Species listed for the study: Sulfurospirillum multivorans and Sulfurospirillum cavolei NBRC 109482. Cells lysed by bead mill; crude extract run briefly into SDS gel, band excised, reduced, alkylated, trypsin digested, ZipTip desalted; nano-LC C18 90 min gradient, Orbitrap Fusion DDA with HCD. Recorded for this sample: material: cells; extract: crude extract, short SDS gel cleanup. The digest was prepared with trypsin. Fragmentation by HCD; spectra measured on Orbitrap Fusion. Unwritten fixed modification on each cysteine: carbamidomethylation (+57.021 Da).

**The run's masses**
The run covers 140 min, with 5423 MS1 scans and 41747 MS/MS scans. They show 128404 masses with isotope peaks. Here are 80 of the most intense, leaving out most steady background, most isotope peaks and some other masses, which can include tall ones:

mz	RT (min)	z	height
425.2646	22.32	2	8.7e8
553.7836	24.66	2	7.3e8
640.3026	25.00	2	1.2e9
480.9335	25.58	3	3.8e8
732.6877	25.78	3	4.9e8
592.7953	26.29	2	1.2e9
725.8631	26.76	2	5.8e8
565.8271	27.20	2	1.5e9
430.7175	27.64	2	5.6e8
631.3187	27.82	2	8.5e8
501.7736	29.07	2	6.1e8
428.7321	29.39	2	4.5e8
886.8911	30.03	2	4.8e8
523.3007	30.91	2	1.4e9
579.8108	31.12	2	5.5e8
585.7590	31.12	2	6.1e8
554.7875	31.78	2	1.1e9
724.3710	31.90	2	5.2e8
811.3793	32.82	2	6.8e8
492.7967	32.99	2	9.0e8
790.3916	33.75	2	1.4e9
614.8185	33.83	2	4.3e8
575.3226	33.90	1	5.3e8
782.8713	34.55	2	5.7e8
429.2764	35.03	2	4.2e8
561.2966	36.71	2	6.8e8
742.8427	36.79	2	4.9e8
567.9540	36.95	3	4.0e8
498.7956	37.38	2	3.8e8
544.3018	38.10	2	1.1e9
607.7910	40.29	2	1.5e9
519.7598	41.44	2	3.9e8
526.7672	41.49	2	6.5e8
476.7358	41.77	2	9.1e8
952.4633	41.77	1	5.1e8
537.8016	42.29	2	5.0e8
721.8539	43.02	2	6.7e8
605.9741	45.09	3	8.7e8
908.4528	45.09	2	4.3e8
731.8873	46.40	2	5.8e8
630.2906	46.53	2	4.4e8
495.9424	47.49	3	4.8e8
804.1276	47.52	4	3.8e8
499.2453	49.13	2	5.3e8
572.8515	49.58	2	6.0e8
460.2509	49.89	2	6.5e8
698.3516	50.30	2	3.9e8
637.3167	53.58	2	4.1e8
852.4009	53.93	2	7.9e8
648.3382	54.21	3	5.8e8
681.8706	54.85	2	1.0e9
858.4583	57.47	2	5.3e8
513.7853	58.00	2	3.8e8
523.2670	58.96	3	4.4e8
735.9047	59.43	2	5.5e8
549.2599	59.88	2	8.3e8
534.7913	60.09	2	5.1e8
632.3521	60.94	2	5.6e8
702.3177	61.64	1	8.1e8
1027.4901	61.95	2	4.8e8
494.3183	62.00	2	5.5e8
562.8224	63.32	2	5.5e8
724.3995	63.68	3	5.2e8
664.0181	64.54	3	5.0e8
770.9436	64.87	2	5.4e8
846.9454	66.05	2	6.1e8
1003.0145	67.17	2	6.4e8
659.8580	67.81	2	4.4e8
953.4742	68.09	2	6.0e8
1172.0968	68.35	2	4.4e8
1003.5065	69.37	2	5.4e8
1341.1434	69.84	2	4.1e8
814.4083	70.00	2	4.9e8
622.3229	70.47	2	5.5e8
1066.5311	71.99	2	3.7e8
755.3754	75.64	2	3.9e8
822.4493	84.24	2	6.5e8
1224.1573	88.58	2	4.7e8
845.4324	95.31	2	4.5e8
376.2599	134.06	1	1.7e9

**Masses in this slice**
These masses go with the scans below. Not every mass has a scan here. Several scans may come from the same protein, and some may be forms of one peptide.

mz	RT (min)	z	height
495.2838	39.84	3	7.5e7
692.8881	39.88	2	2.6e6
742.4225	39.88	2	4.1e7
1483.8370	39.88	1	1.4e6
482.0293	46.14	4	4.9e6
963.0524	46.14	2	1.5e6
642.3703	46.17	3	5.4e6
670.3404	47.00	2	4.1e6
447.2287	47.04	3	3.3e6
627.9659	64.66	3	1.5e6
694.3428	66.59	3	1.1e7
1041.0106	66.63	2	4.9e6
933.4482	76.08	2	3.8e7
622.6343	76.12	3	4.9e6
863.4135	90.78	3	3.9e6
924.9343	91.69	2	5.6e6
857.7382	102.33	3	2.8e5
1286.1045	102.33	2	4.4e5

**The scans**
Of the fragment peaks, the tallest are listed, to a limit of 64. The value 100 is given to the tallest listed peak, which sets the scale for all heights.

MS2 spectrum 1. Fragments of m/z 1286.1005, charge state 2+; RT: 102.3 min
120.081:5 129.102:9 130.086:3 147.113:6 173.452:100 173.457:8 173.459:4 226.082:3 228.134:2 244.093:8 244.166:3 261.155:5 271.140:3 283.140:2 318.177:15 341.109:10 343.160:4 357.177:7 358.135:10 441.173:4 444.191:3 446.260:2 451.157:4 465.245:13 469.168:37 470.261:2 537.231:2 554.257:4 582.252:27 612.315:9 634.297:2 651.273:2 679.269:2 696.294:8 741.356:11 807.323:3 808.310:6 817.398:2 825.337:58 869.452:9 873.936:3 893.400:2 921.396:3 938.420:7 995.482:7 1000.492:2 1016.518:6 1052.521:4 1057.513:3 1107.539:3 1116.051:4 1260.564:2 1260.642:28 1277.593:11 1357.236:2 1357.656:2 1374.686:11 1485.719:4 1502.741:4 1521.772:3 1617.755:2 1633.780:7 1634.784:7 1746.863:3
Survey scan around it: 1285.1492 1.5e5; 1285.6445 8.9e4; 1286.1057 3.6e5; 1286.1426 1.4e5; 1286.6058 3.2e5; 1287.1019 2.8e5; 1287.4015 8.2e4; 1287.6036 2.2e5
Peak labels: F immonium 120.081 | y1-H2O 129.102 | y1-NH3 130.086 | y1 147.113 | b2 226.082 | LN internal 228.134 | DQ internal 244.093 | y2 261.155 | y3 318.177 | b3 341.109 | DQL internal 357.177 | NDQ internal 358.135 | a4 441.173 | b4-H2O 451.157 | y4 465.245 | b4 469.168 | LNEL internal 470.261 | a5 554.257 | b5 582.252 | y5 612.315 | b6-NH3 679.269 | b6 696.294 | y6 741.356 | b7-H2O 807.323 | b7-NH3 808.310 | y13 2+ 817.398 | b7 825.337 | y7 869.452 | y14 2+ 873.936 | b8-NH3 921.396 | b8 938.420 | y16 2+ 995.482 | y8 1016.518 | y18-NH3 2+ 1107.539 | y18 2+ 1116.051 | y10 1260.642 | parent-NH3 2+ 1277.593 | y11-NH3 1357.656 | y11 1374.686 | y12-NH3 1485.719 | y12 1502.741 | y13 1633.780 | y13 isotope 1634.784 | y14 1746.863
Interpretation: [Gln->pyro-Glu]-QNDQLNELMQNPFFKEFFGNK
How sure: 99%
Could also be: none
Source protein: Periplasmic serine endoprotease (SMUL_1965, A0AA86ALV4)

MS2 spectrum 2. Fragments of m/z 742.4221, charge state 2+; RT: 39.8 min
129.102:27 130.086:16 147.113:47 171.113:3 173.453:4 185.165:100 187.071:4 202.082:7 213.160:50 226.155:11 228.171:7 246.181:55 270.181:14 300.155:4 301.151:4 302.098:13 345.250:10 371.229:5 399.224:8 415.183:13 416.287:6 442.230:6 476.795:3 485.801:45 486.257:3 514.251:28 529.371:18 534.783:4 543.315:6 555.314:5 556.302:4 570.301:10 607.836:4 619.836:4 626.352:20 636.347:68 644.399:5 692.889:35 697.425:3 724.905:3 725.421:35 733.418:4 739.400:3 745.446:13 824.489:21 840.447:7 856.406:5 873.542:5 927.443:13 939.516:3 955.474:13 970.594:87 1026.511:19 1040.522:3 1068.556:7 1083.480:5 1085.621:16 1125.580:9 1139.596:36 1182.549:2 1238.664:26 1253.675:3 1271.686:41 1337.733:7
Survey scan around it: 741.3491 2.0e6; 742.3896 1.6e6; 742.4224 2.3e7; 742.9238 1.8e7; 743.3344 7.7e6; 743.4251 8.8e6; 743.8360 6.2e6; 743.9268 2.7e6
Peak labels: y1-H2O 129.102 | y1-NH3 130.086 | y1 147.113 | IG internal 171.113 | a2 185.165 | GE internal 187.071 | b2 213.160 | PK internal 226.155 | y2-H2O 228.171 | y2 246.181 | b3 270.181 | IGE internal 300.155 | GED internal 302.098 | y3 345.250 | a4 371.229 | b4 399.224 | IGED internal 415.183 | y4 416.287 | DPKT internal 442.230 | y9-H2O 2+ 476.795 | y9 2+ 485.801 | a5 486.257 | b5 514.251 | y5 529.371 | b10 2+ 534.783 | y10 2+ 543.315 | PKTDL internal 555.314 | b11 2+ 570.301 | y11 2+ 607.836 | b12 2+ 619.836 | PKTDLA internal 626.352 | y12 2+ 636.347 | y6 644.399 | y13 2+ 692.889 | parent-H2O 2+ 733.418 | b7 739.400 | y7 745.446 | b8 840.447 | y8 873.542 | b9 955.474 | y9 970.594 | b10 1068.556 | y10 1085.621 | b11 1139.596 | b12 1238.664 | y12-H2O 1253.675 | y12 1271.686 | b13 1337.733
Interpretation: VIGEDPKTDLAVVK
How sure: 99%
Could also be: none
Source protein: Periplasmic serine endoprotease (SMUL_1965, A0AA86ALV4)

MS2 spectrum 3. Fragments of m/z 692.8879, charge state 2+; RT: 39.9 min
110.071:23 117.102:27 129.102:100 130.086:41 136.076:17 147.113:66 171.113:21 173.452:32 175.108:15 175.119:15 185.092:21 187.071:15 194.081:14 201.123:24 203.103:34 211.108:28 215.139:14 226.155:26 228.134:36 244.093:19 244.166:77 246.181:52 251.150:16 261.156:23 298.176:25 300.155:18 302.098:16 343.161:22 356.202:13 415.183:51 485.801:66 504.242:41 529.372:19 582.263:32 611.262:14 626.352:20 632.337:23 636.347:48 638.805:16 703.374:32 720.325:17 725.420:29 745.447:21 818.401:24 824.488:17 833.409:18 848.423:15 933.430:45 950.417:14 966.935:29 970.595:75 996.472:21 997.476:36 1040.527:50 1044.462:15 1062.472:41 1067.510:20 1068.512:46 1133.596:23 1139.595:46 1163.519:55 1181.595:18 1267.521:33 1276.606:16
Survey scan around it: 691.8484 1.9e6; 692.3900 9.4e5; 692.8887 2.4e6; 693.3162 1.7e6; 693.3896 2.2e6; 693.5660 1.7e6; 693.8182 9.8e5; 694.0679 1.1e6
Against scan 2, the neutral mass is about 99.07 Da lighter. The two peak together, so the shorter may have broken off the longer in the ion source. Recurring here: that scan's y1, y2, y5, y7, y9, y9 2+ and y12 2+. Moved by the same mass: scan 2's b3 to 171.113 (b2 here), b4 to 300.155 (b3 here), b5 to 415.183 (b4 here), b11 to 1040.527 (b10 here), b12 to 1139.595 (b11 here).
Peak labels: y1-H2O 129.102 | y1-NH3 130.086 | y1 147.113 | b2 171.113 | y2 246.181 | b3 300.155 | GED internal 302.098 | b4 415.183 | y9 2+ 485.801 | y5 529.372 | PKTDLA internal 626.352 | y12 2+ 636.347 | y7 745.447 | y9 970.595 | b10 1040.527 | b11 1139.595
Interpretation: IGEDPKTDLAVVK
How sure: 99%
Could also be: none
Source protein: Periplasmic serine endoprotease (SMUL_1965, A0AA86ALV4)

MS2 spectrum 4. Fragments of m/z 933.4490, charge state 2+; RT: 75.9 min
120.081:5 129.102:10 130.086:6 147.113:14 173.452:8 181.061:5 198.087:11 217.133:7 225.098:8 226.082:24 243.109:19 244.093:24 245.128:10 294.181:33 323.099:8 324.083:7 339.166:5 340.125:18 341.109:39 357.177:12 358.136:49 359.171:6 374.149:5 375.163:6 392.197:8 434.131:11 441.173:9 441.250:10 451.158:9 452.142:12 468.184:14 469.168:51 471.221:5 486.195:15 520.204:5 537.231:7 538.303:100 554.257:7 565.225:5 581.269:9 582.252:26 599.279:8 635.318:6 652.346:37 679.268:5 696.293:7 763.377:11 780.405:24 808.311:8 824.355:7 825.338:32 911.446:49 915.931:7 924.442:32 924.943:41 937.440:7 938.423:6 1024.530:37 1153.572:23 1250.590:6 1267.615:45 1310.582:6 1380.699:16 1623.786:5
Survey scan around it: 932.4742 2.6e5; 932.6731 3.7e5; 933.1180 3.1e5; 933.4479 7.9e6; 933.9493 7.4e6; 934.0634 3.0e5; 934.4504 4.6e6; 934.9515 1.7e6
Peak labels: F immonium 120.081 | y1-H2O 129.102 | y1-NH3 130.086 | y1 147.113 | PF-CO internal 217.133 | b2-H2O 225.098 | b2-NH3 226.082 | b2 243.109 | DQ internal 244.093 | PF internal 245.128 | y2 294.181 | b3-H2O 340.125 | b3-NH3 341.109 | DQL internal 357.177 | b3 358.136 | NPF internal 359.171 | MQN internal 374.149 | PFF internal 392.197 | y3 441.250 | b4-H2O 468.184 | b4-NH3 469.168 | NDQL internal 471.221 | b4 486.195 | y4 538.303 | b5-H2O 581.269 | b5-NH3 582.252 | b5 599.279 | y5-NH3 635.318 | y5 652.346 | b6-NH3 696.293 | y6-NH3 763.377 | y6 780.405 | b7-H2O 824.355 | b7-NH3 825.338 | y7 911.446 | parent-H2O 2+ 924.442 | parent-H2O 2+ isotope 924.943 | b8-H2O 937.440 | b8-NH3 938.423 | y8 1024.530 | y9 1153.572 | y10-NH3 1250.590 | y10 1267.615 | b11-H2O 1310.582 | y11 1380.699 | y13 1623.786
Interpretation: QNDQLNELMQNPFFK
How sure: 99%
Could also be: none
Source protein: Periplasmic serine endoprotease (SMUL_1965, A0AA86ALV4)

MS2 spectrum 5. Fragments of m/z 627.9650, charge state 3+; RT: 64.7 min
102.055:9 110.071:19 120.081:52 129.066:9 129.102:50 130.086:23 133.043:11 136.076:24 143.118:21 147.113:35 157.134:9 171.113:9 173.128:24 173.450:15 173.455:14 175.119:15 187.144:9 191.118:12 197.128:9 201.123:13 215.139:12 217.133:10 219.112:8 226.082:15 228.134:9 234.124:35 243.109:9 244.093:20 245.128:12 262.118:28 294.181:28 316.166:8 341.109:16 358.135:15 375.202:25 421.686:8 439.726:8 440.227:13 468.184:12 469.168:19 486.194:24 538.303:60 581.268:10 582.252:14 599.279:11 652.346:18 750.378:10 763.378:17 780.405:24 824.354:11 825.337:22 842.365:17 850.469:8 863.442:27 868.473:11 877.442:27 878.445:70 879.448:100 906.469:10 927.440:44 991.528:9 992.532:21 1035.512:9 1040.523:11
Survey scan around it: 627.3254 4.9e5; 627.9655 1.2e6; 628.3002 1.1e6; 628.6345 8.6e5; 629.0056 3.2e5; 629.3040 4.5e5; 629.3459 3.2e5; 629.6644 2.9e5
Against scan 4, this peptide measures about 15.99 Da heavier. Recurring here: that scan's b3, b4, b5, y1, y2, y4, y5 and y6. Shifted by that mass: that scan's y7 to 927.440, y8 to 1040.523.
Peak labels: E immonium 102.055 | F immonium 120.081 | y1-H2O 129.102 | y1-NH3 130.086 | y1 147.113 | b2-NH3 226.082 | b2 243.109 | y2 294.181 | b3-NH3 341.109 | b3 358.135 | b4-H2O 468.184 | b4-NH3 469.168 | b4 486.194 | y4 538.303 | b5-H2O 581.268 | b5-NH3 582.252 | b5 599.279 | y5 652.346 | y6-NH3 763.378 | y6 780.405 | b7-H2O 824.354 | b7-NH3 825.337 | b7 842.365 | y7-CH4SO 863.442 | y7 927.440 | y8 1040.523
Interpretation: QNDQLNELM[Oxidation]QNPFFK
How sure: 99%
Could also be: none
Source protein: Periplasmic serine endoprotease (SMUL_1965, A0AA86ALV4)

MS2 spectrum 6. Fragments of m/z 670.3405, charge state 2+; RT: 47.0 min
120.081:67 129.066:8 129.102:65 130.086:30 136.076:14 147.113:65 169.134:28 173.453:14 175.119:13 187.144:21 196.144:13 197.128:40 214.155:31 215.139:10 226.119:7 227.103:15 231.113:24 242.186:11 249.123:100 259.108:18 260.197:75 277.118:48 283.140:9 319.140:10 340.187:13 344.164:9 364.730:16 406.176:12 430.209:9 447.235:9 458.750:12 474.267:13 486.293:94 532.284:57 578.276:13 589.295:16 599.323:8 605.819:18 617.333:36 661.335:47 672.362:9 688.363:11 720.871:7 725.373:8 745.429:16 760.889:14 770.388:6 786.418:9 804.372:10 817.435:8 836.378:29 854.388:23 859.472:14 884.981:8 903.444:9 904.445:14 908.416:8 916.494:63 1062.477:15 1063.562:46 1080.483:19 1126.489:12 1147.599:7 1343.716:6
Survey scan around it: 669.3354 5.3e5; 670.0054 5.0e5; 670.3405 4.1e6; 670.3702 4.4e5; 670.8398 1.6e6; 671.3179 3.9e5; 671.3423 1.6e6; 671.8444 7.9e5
Peak labels: F immonium 120.081 | y1-H2O 129.102 | y1-NH3 130.086 | y1 147.113 | PE internal 227.103 | y2-H2O 242.186 | a2 249.123 | b2-H2O 259.108 | y2 260.197 | b2 277.118 | FGN internal 319.140 | PEL internal 340.187 | b3-H2O 406.176 | FGNK internal 447.235 | y8 2+ 458.750 | y4 486.293 | y9 2+ 532.284 | y5-H2O 599.323 | y10 2+ 605.819 | y5 617.333 | parent-H2O 2+ 661.335 | y6 745.429 | b7-H2O 836.378 | b7 854.388 | y7 859.472 | y8 916.494 | b9-H2O 1062.477 | y9 1063.562 | b9 1080.483
Interpretation: EFFGNKMPELK
How sure: 99%
Could also be: none
Source protein: Periplasmic serine endoprotease (SMUL_1965, A0AA86ALV4)

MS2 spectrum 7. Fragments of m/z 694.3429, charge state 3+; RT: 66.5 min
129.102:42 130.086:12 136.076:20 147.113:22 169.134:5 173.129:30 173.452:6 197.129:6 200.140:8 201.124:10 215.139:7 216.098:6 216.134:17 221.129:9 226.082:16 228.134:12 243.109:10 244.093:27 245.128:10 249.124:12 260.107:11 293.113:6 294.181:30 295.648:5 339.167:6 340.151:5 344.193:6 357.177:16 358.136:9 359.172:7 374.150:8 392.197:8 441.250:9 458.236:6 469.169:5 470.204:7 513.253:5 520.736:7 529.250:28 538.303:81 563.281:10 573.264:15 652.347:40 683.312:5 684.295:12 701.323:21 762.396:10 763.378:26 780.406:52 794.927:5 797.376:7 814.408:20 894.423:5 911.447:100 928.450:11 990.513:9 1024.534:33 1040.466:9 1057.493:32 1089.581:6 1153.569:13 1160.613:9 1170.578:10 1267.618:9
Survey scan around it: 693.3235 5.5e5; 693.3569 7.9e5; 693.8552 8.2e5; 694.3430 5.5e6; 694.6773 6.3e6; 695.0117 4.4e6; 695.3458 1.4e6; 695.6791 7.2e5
Against scan 4, the neutral mass is about 215.12 Da heavier. Recurring here: that scan's y3, y4, y5, y6, y7, y8, y9 and y10. Moved by the same mass: scan 4's b2 to 458.236 (b4 here), b3 to 573.264 (b5 here), b4 to 701.323 (b6 here), b5 to 814.408 (b7 here).
Peak labels: y1-H2O 129.102 | y1-NH3 130.086 | y1 147.113 | LN-CO internal 200.140 | DQ-CO internal 216.098 | b2 216.134 | y3 2+ 221.129 | LN internal 228.134 | QN internal 243.109 | DQ internal 244.093 | PF internal 245.128 | MQ internal 260.107 | y2 294.181 | b3 344.193 | DQL internal 357.177 | QND internal 358.136 | NPF internal 359.172 | MQN internal 374.150 | PFF internal 392.197 | y3 441.250 | b4 458.236 | b9-NH3 2+ 520.736 | b9 2+ 529.250 | y4 538.303 | b5 573.264 | y5 652.347 | b6-H2O 683.312 | b6-NH3 684.295 | b6 701.323 | y6-NH3 763.378 | y6 780.406 | b7-NH3 797.376 | b7 814.408 | b15 2+ 894.423 | y7 911.447 | b8 928.450 | y8 1024.534 | b9-NH3 1040.466 | b9 1057.493 | y9 1153.569 | b10 1170.578 | y10 1267.618
Interpretation: SKQNDQLNELMQNPFFK
How sure: 99%
Could also be: none
Source protein: Periplasmic serine endoprotease (SMUL_1965, A0AA86ALV4)

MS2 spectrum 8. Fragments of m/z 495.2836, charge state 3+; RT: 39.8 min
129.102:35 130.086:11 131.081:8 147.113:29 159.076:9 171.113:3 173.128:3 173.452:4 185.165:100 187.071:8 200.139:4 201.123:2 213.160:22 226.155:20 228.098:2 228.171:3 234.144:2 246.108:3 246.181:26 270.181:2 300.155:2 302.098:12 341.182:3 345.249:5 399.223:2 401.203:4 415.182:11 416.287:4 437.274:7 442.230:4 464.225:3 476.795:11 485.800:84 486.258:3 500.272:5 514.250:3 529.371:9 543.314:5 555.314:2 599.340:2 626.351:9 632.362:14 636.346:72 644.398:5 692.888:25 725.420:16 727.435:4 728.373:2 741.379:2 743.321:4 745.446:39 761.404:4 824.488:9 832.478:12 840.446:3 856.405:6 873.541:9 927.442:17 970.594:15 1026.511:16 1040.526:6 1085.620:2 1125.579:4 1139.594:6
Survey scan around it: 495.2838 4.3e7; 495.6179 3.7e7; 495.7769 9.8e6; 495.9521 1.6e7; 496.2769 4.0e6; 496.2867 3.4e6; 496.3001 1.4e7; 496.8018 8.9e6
Same neutral mass as scan 2, at another charge and at about the same time. Recurring here: that scan's y7, y8, y9, y9 2+, y10, y10 2+, y12 2+ and y13 2+.
Peak labels: y1-H2O 129.102 | y1-NH3 130.086 | y1 147.113 | GE-CO internal 159.076 | IG internal 171.113 | y3 2+ 173.128 | a2 185.165 | GE internal 187.071 | b2 213.160 | PK internal 226.155 | y2-H2O 228.171 | y2 246.181 | b3 270.181 | IGE internal 300.155 | GED internal 302.098 | DPK internal 341.182 | y3 345.249 | b4 399.223 | TDLA internal 401.203 | IGED internal 415.182 | y4 416.287 | y8 2+ 437.274 | DPKT internal 442.230 | y9-H2O 2+ 476.795 | y9 2+ 485.800 | a5 486.258 | b5 514.250 | y5 529.371 | y10 2+ 543.314 | PKTDL internal 555.314 | PKTDLA internal 626.351 | y12 2+ 636.346 | y6 644.398 | y13 2+ 692.888 | y7-H2O 727.435 | y7 745.446 | b8 840.446 | y8 873.541 | y9 970.594 | y10 1085.620 | b11 1139.594
Interpretation: VIGEDPKTDLAVVK
How sure: 99%
Could also be: none
Source protein: Periplasmic serine endoprotease (SMUL_1965, A0AA86ALV4)

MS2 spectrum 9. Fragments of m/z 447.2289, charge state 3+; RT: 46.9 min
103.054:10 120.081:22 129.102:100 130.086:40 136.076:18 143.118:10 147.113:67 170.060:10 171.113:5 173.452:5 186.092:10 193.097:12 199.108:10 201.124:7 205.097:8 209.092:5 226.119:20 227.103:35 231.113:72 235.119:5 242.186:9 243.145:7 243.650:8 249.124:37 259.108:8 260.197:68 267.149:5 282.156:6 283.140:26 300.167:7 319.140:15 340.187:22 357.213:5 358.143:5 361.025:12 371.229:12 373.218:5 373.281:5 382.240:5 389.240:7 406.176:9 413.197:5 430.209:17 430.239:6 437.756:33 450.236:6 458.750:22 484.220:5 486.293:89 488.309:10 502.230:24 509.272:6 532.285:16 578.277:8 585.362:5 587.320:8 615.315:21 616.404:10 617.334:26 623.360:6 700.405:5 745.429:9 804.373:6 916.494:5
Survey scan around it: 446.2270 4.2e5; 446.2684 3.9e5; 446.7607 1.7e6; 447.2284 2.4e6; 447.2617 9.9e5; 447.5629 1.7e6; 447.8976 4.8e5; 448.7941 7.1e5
Same neutral mass as scan 6, at another charge and at about the same time. Shared peaks include that scan's y1, y2, y4, y5, y6, y8, y8 2+ and y9 2+.
Peak labels: F immonium 120.081 | y1-H2O 129.102 | y1-NH3 130.086 | y1 147.113 | PE-CO internal 199.108 | FG internal 205.097 | PE-H2O internal 209.092 | PE internal 227.103 | y2-H2O 242.186 | NK internal 243.145 | y4 2+ 243.650 | a2 249.124 | b2-H2O 259.108 | y2 260.197 | y5-H2O 2+ 300.167 | FGN internal 319.140 | PEL internal 340.187 | MPE internal 358.143 | y3-H2O 371.229 | y6 2+ 373.218 | y3 389.240 | b3-H2O 406.176 | y7 2+ 430.239 | y8-NH3 2+ 450.236 | y8 2+ 458.750 | y4 486.293 | y9 2+ 532.285 | y5 617.334 | y6 745.429 | y8 916.494
Interpretation: EFFGNKMPELK
How sure: 99%
Could also be: none
Source protein: Periplasmic serine endoprotease (SMUL_1965, A0AA86ALV4)

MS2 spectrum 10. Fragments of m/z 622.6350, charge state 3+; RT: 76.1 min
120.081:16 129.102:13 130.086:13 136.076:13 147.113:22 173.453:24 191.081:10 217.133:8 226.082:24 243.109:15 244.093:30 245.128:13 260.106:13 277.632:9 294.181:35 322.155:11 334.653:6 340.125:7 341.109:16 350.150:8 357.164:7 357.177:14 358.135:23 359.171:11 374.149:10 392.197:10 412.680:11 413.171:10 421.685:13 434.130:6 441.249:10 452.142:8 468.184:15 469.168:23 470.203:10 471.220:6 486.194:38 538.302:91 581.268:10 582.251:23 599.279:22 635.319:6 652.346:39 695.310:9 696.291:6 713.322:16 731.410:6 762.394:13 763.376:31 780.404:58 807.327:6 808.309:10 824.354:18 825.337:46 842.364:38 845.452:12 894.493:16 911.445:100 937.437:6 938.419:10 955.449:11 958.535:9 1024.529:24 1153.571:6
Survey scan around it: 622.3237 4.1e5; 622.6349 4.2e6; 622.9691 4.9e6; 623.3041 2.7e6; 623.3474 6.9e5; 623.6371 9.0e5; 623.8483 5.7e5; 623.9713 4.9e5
Same neutral mass as scan 4, at another charge and at about the same time. The peaks in common include that scan's y2, y3, y4, y5, y6, y7, y8 and y9.
Peak labels: F immonium 120.081 | y1-H2O 129.102 | y1-NH3 130.086 | y1 147.113 | PF-CO internal 217.133 | b2-NH3 226.082 | b2 243.109 | DQ internal 244.093 | PF internal 245.128 | MQ internal 260.106 | y2 294.181 | b3-H2O 340.125 | b3-NH3 341.109 | DQL internal 357.177 | b3 358.135 | NPF internal 359.171 | MQN internal 374.149 | PFF internal 392.197 | y3 441.249 | b4-H2O 468.184 | b4-NH3 469.168 | NDQL internal 471.220 | b4 486.194 | y4 538.302 | b5-H2O 581.268 | b5-NH3 582.251 | b5 599.279 | y5-NH3 635.319 | y5 652.346 | b6-H2O 695.310 | b6-NH3 696.291 | b6 713.322 | y6-NH3 763.376 | y6 780.404 | b7-H2O 824.354 | b7-NH3 825.337 | b7 842.364 | y7 911.445 | b8-H2O 937.437 | b8-NH3 938.419 | b8 955.449 | y8 1024.529 | y9 1153.571
Interpretation: QNDQLNELMQNPFFK
How sure: 99%
Could also be: none
Source protein: Periplasmic serine endoprotease (SMUL_1965, A0AA86ALV4)

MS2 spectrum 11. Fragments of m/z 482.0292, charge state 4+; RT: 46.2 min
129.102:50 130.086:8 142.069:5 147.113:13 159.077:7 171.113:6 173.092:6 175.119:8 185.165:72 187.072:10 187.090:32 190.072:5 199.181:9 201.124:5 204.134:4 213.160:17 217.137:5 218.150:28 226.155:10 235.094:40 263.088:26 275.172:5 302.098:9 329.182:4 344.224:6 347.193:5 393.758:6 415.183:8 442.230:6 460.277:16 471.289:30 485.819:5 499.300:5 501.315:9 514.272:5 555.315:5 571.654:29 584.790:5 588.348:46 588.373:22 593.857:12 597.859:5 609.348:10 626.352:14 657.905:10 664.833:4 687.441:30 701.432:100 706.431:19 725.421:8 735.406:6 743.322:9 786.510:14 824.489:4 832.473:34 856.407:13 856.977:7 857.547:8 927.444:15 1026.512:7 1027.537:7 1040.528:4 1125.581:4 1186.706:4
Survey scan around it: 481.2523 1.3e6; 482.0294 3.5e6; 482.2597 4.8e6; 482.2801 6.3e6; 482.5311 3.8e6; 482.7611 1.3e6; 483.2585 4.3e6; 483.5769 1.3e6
Relative to scan 2, the neutral mass is about 441.26 Da heavier. Shared peaks include that scan's b2 and y1. Moved by the same mass, divided by the ion's charge: scan 2's y2 to 687.441 (y6 here), y3 to 786.510 (y7 here), y4 to 857.547 (y8 here), y7 to 1186.706 (y11 here), y9 2+ to 706.431 (y13 2+ here).
Peak labels: y1-H2O 129.102 | y1-NH3 130.086 | y1 147.113 | GE-CO internal 159.077 | IG internal 171.113 | a2 185.165 | GE internal 187.072 | y2-NH3 201.124 | b2 213.160 | y2 218.150 | PK internal 226.155 | GED internal 302.098 | y3-H2O 329.182 | y6 2+ 344.224 | y3 347.193 | y7 2+ 393.758 | IGED internal 415.183 | DPKT internal 442.230 | y4 460.277 | y13 3+ 471.289 | y9 2+ 485.819 | PKTDL internal 555.315 | y16 3+ 571.654 | y5 588.373 | y11 2+ 593.857 | y17 3+ 609.348 | PKTDLA internal 626.352 | y12 2+ 657.905 | y6 687.441 | y13 2+ 706.431 | y7 786.510 | y16 2+ 856.977 | y8 857.547 | y11 1186.706
Interpretation: VIGEDPKTDLAVVKIEAK
How sure: 99%
Could also be: none
Source protein: Periplasmic serine endoprotease (SMUL_1965, A0AA86ALV4)

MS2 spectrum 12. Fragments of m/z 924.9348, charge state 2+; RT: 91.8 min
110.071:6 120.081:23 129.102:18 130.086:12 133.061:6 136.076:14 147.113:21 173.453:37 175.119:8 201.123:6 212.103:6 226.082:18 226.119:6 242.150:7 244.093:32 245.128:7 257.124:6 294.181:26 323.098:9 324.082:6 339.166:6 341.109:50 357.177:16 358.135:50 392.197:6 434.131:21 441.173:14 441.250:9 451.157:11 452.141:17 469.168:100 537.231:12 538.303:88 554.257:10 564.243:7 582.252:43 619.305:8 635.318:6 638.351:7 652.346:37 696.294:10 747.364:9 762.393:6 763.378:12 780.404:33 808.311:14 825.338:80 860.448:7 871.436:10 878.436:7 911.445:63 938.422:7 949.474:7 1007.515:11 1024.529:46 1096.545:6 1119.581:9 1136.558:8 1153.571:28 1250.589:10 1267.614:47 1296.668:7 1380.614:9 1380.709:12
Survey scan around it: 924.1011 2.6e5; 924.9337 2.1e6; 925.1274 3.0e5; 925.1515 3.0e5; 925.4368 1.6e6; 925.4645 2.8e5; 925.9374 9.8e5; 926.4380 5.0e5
Relative to scan 10, this peptide measures about 17.03 Da lighter. The peaks in common include that scan's y2, y3, y4, y5, y6, y7, y8 and y9. Shifted by that mass: that scan's b2 to 226.082, b3 to 341.109, b4 to 469.168, b5 to 582.252, b6 to 696.294.
Peak labels: F immonium 120.081 | y1-H2O 129.102 | y1-NH3 130.086 | y1 147.113 | NP internal 212.103 | b2 226.082 | QL internal 242.150 | DQ internal 244.093 | PF internal 245.128 | y2 294.181 | b3-H2O 323.098 | b3-NH3 324.082 | b3 341.109 | DQL internal 357.177 | NDQ internal 358.135 | PFF internal 392.197 | a4 441.173 | y3 441.250 | b4-H2O 451.157 | b4-NH3 452.141 | b4 469.168 | y4 538.303 | a5 554.257 | b5-H2O 564.243 | b5 582.252 | y5-NH3 635.318 | y5 652.346 | b6 696.294 | y6-NH3 763.378 | y6 780.404 | b7-NH3 808.311 | b7 825.338 | y7 911.445 | b8 938.422 | y8 1024.529 | y9 1153.571 | y10-NH3 1250.589 | y10 1267.614 | y11 1380.709
Interpretation: [Gln->pyro-Glu]-QNDQLNELMQNPFFK
How sure: 99%
Could also be: none
Source protein: Periplasmic serine endoprotease (SMUL_1965, A0AA86ALV4)

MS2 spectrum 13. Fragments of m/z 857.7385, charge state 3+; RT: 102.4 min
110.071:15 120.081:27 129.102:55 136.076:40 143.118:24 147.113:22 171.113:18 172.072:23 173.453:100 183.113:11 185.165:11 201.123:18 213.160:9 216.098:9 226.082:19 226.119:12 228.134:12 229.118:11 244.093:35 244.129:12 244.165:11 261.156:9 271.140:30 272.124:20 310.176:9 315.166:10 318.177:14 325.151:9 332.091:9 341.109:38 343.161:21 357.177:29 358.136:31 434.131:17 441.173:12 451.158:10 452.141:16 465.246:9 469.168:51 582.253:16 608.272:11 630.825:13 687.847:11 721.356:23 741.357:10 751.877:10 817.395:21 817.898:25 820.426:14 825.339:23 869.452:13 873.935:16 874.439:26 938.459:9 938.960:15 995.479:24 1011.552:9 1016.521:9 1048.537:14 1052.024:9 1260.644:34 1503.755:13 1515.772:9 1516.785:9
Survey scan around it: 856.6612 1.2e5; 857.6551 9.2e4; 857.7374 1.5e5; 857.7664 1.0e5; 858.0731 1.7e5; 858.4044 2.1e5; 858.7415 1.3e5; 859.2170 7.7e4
The same neutral mass as scan 1, at another charge and at about the same time. Recurring here: scan 1's y4, y6, y7, y8, y10, y13 2+, y14 2+ and y16 2+.
Peak labels: F immonium 120.081 | y1-H2O 129.102 | y1 147.113 | b2 226.082 | y2-NH3 244.129 | y2 261.156 | y3 318.177 | b3 341.109 | DQL internal 357.177 | NDQ internal 358.136 | a4 441.173 | b4-H2O 451.158 | b4-NH3 452.141 | y4 465.246 | b4 469.168 | b5 582.253 | y10 2+ 630.825 | y11 2+ 687.847 | y6 741.357 | y12 2+ 751.877 | y13 2+ 817.395 | y13 2+ isotope 817.898 | b7 825.339 | y7 869.452 | y14 2+ 873.935 | y14 2+ isotope 874.439 | y15 2+ 938.459 | y15 2+ isotope 938.960 | y16 2+ 995.479 | y8 1016.521 | y17 2+ 1052.024 | y10 1260.644
Interpretation: [Gln->pyro-Glu]-QNDQLNELMQNPFFKEFFGNK
How sure: 99%
Could also be: none
Source protein: Periplasmic serine endoprotease (SMUL_1965, A0AA86ALV4)

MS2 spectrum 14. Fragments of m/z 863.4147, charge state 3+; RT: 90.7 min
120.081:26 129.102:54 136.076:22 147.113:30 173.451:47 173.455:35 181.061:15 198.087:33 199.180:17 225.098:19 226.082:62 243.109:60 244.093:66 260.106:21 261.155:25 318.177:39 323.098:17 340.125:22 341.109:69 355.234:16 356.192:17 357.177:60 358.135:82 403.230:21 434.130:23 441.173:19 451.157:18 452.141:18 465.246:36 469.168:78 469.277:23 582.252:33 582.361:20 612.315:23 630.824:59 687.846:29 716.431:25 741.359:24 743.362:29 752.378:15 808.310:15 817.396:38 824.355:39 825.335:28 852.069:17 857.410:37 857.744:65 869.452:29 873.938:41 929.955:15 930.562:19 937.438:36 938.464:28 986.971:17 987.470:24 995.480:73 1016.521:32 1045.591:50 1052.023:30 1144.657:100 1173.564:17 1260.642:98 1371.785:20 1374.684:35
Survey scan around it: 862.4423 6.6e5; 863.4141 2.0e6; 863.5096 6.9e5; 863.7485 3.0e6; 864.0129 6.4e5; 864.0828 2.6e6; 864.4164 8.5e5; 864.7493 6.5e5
Relative to scan 13, this peptide measures about 17.03 Da heavier. Shared peaks include scan 13's y10, y10 2+, y11 2+, y13 2+, y14 2+, y15 2+, y16 2+ and y17 2+. Moved by the same mass: scan 13's b2 to 243.109, b3 to 358.135.
Peak labels: F immonium 120.081 | y1-H2O 129.102 | y1 147.113 | b2-H2O 225.098 | b2-NH3 226.082 | b2 243.109 | DQ internal 244.093 | MQ internal 260.106 | y2 261.155 | y3 318.177 | b3-H2O 340.125 | b3-NH3 341.109 | QLN internal 356.192 | DQL internal 357.177 | b3 358.135 | y4 465.246 | b4-NH3 469.168 | b5-NH3 582.252 | y5 612.315 | y10 2+ 630.824 | y11 2+ 687.846 | y6 741.359 | y12-NH3 2+ 743.362 | y13 2+ 817.396 | b7-H2O 824.355 | b7-NH3 825.335 | parent-H2O 3+ 857.410 | parent-NH3 3+ 857.744 | y7 869.452 | y14 2+ 873.938 | b8-H2O 937.438 | y15 2+ 938.464 | y16-NH3 2+ 986.971 | y16-NH3 2+ isotope 987.470 | y16 2+ 995.480 | y8 1016.521 | y17 2+ 1052.023 | y19 2+ 1173.564 | y10 1260.642 | y11 1374.684
Interpretation: QNDQLNELMQNPFFKEFFGNK
How sure: 99%
Could also be: none
Source protein: Periplasmic serine endoprotease (SMUL_1965, A0AA86ALV4)

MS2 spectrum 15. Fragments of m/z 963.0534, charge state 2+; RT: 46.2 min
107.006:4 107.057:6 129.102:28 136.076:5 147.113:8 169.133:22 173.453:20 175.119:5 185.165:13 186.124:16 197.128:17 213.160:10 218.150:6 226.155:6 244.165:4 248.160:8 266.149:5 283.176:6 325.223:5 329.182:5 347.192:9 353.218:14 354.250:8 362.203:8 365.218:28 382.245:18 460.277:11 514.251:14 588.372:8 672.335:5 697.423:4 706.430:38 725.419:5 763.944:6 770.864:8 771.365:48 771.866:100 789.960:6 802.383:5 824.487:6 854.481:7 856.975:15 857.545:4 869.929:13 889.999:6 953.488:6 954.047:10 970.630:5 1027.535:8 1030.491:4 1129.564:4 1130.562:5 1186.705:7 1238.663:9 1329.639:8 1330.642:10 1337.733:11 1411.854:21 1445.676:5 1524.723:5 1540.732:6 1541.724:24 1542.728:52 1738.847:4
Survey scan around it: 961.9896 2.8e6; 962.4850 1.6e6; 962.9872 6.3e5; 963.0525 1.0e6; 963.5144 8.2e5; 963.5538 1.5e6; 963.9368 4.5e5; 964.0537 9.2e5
Same neutral mass as scan 11, in a different charge state and at about the same time. Recurring here: that scan's y2, y3, y4, y5, y8, y11, y13 2+ and y16 2+.
Peak labels: y1-H2O 129.102 | y1 147.113 | a2 185.165 | b2 213.160 | y2 218.150 | y3-H2O 329.182 | y3 347.192 | y4 460.277 | b5 514.251 | y5 588.372 | y13-H2O 2+ 697.423 | y13 2+ 706.430 | y14 2+ 763.944 | b15 2+ 789.960 | b16 2+ 854.481 | y16 2+ 856.975 | y8 857.545 | b17 2+ 889.999 | parent-H2O 2+ 954.047 | y9 970.630 | y11 1186.705 | b12 1238.663 | b13 1337.733 | y13 1411.854
Interpretation: VIGEDPKTDLAVVKIEAK
How sure: 99%
Could also be: none
Source protein: Periplasmic serine endoprotease (SMUL_1965, A0AA86ALV4)

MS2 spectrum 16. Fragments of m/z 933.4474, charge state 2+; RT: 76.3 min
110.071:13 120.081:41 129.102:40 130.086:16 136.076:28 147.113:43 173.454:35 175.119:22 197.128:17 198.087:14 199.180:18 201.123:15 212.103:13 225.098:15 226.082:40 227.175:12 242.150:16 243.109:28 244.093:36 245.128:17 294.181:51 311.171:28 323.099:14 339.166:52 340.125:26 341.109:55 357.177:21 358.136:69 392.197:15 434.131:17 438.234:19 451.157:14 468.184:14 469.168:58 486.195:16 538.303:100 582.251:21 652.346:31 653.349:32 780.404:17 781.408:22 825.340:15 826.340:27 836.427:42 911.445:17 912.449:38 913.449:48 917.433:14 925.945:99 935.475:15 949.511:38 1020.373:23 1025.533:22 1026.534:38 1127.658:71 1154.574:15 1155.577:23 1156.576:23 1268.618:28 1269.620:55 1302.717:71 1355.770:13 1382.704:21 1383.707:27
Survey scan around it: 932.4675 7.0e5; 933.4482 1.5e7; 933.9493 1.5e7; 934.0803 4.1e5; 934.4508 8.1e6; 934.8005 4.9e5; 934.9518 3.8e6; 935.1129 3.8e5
Same neutral mass as scan 10, in a different charge state and at about the same time. The peaks in common include that scan's b3, b4, y1, y2, y4, y5, y6 and y7.
Peak labels: F immonium 120.081 | y1-H2O 129.102 | y1-NH3 130.086 | y1 147.113 | b2-H2O 225.098 | b2-NH3 226.082 | b2 243.109 | y2 294.181 | b3-H2O 340.125 | b3-NH3 341.109 | DQL internal 357.177 | b3 358.136 | PFF internal 392.197 | b4-H2O 468.184 | b4-NH3 469.168 | b4 486.195 | y4 538.303 | b5-NH3 582.251 | y5 652.346 | y6 780.404 | b7-NH3 825.340 | y7 911.445
Interpretation: QNDQLNELMQNPFFK
How sure: 99%
Could also be: none
Source protein: Periplasmic serine endoprotease (SMUL_1965, A0AA86ALV4)

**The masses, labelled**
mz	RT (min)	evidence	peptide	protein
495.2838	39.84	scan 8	VIGEDPKTDLAVVK	Periplasmic serine endoprotease (A0AA86ALV4)
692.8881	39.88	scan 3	IGEDPKTDLAVVK	Periplasmic serine endoprotease (A0AA86ALV4)
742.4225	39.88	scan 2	VIGEDPKTDLAVVK	Periplasmic serine endoprotease (A0AA86ALV4)
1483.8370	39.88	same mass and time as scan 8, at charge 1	VIGEDPKTDLAVVK	Periplasmic serine endoprotease (A0AA86ALV4)
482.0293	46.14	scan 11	VIGEDPKTDLAVVKIEAK	Periplasmic serine endoprotease (A0AA86ALV4)
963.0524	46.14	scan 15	VIGEDPKTDLAVVKIEAK	Periplasmic serine endoprotease (A0AA86ALV4)
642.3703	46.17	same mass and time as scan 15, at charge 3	VIGEDPKTDLAVVKIEAK	Periplasmic serine endoprotease (A0AA86ALV4)
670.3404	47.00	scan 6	EFFGNKMPELK	Periplasmic serine endoprotease (A0AA86ALV4)
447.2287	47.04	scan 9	EFFGNKMPELK	Periplasmic serine endoprotease (A0AA86ALV4)
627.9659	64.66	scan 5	QNDQLNELM[Oxidation]QNPFFK	Periplasmic serine endoprotease (A0AA86ALV4)
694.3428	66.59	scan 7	SKQNDQLNELMQNPFFK	Periplasmic serine endoprotease (A0AA86ALV4)
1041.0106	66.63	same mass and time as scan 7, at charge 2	SKQNDQLNELMQNPFFK	Periplasmic serine endoprotease (A0AA86ALV4)
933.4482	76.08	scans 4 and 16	QNDQLNELMQNPFFK	Periplasmic serine endoprotease (A0AA86ALV4)
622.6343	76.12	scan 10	QNDQLNELMQNPFFK	Periplasmic serine endoprotease (A0AA86ALV4)
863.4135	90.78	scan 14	QNDQLNELMQNPFFKEFFGNK	Periplasmic serine endoprotease (A0AA86ALV4)
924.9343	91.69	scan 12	[Gln->pyro-Glu]-QNDQLNELMQNPFFK	Periplasmic serine endoprotease (A0AA86ALV4)
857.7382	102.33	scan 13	[Gln->pyro-Glu]-QNDQLNELMQNPFFKEFFGNK	Periplasmic serine endoprotease (A0AA86ALV4)
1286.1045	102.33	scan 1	[Gln->pyro-Glu]-QNDQLNELMQNPFFKEFFGNK	Periplasmic serine endoprotease (A0AA86ALV4)

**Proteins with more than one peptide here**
- Scans 1, 2, 3, 4, 5, 6, 7, 8, 9, 10, 11, 12, 13, 14, 15 and 16: 7 peptides of Periplasmic serine endoprotease (SMUL_1965, A0AA86ALV4). These scans cover residues 63-90 and 139-156 of its 473 residues.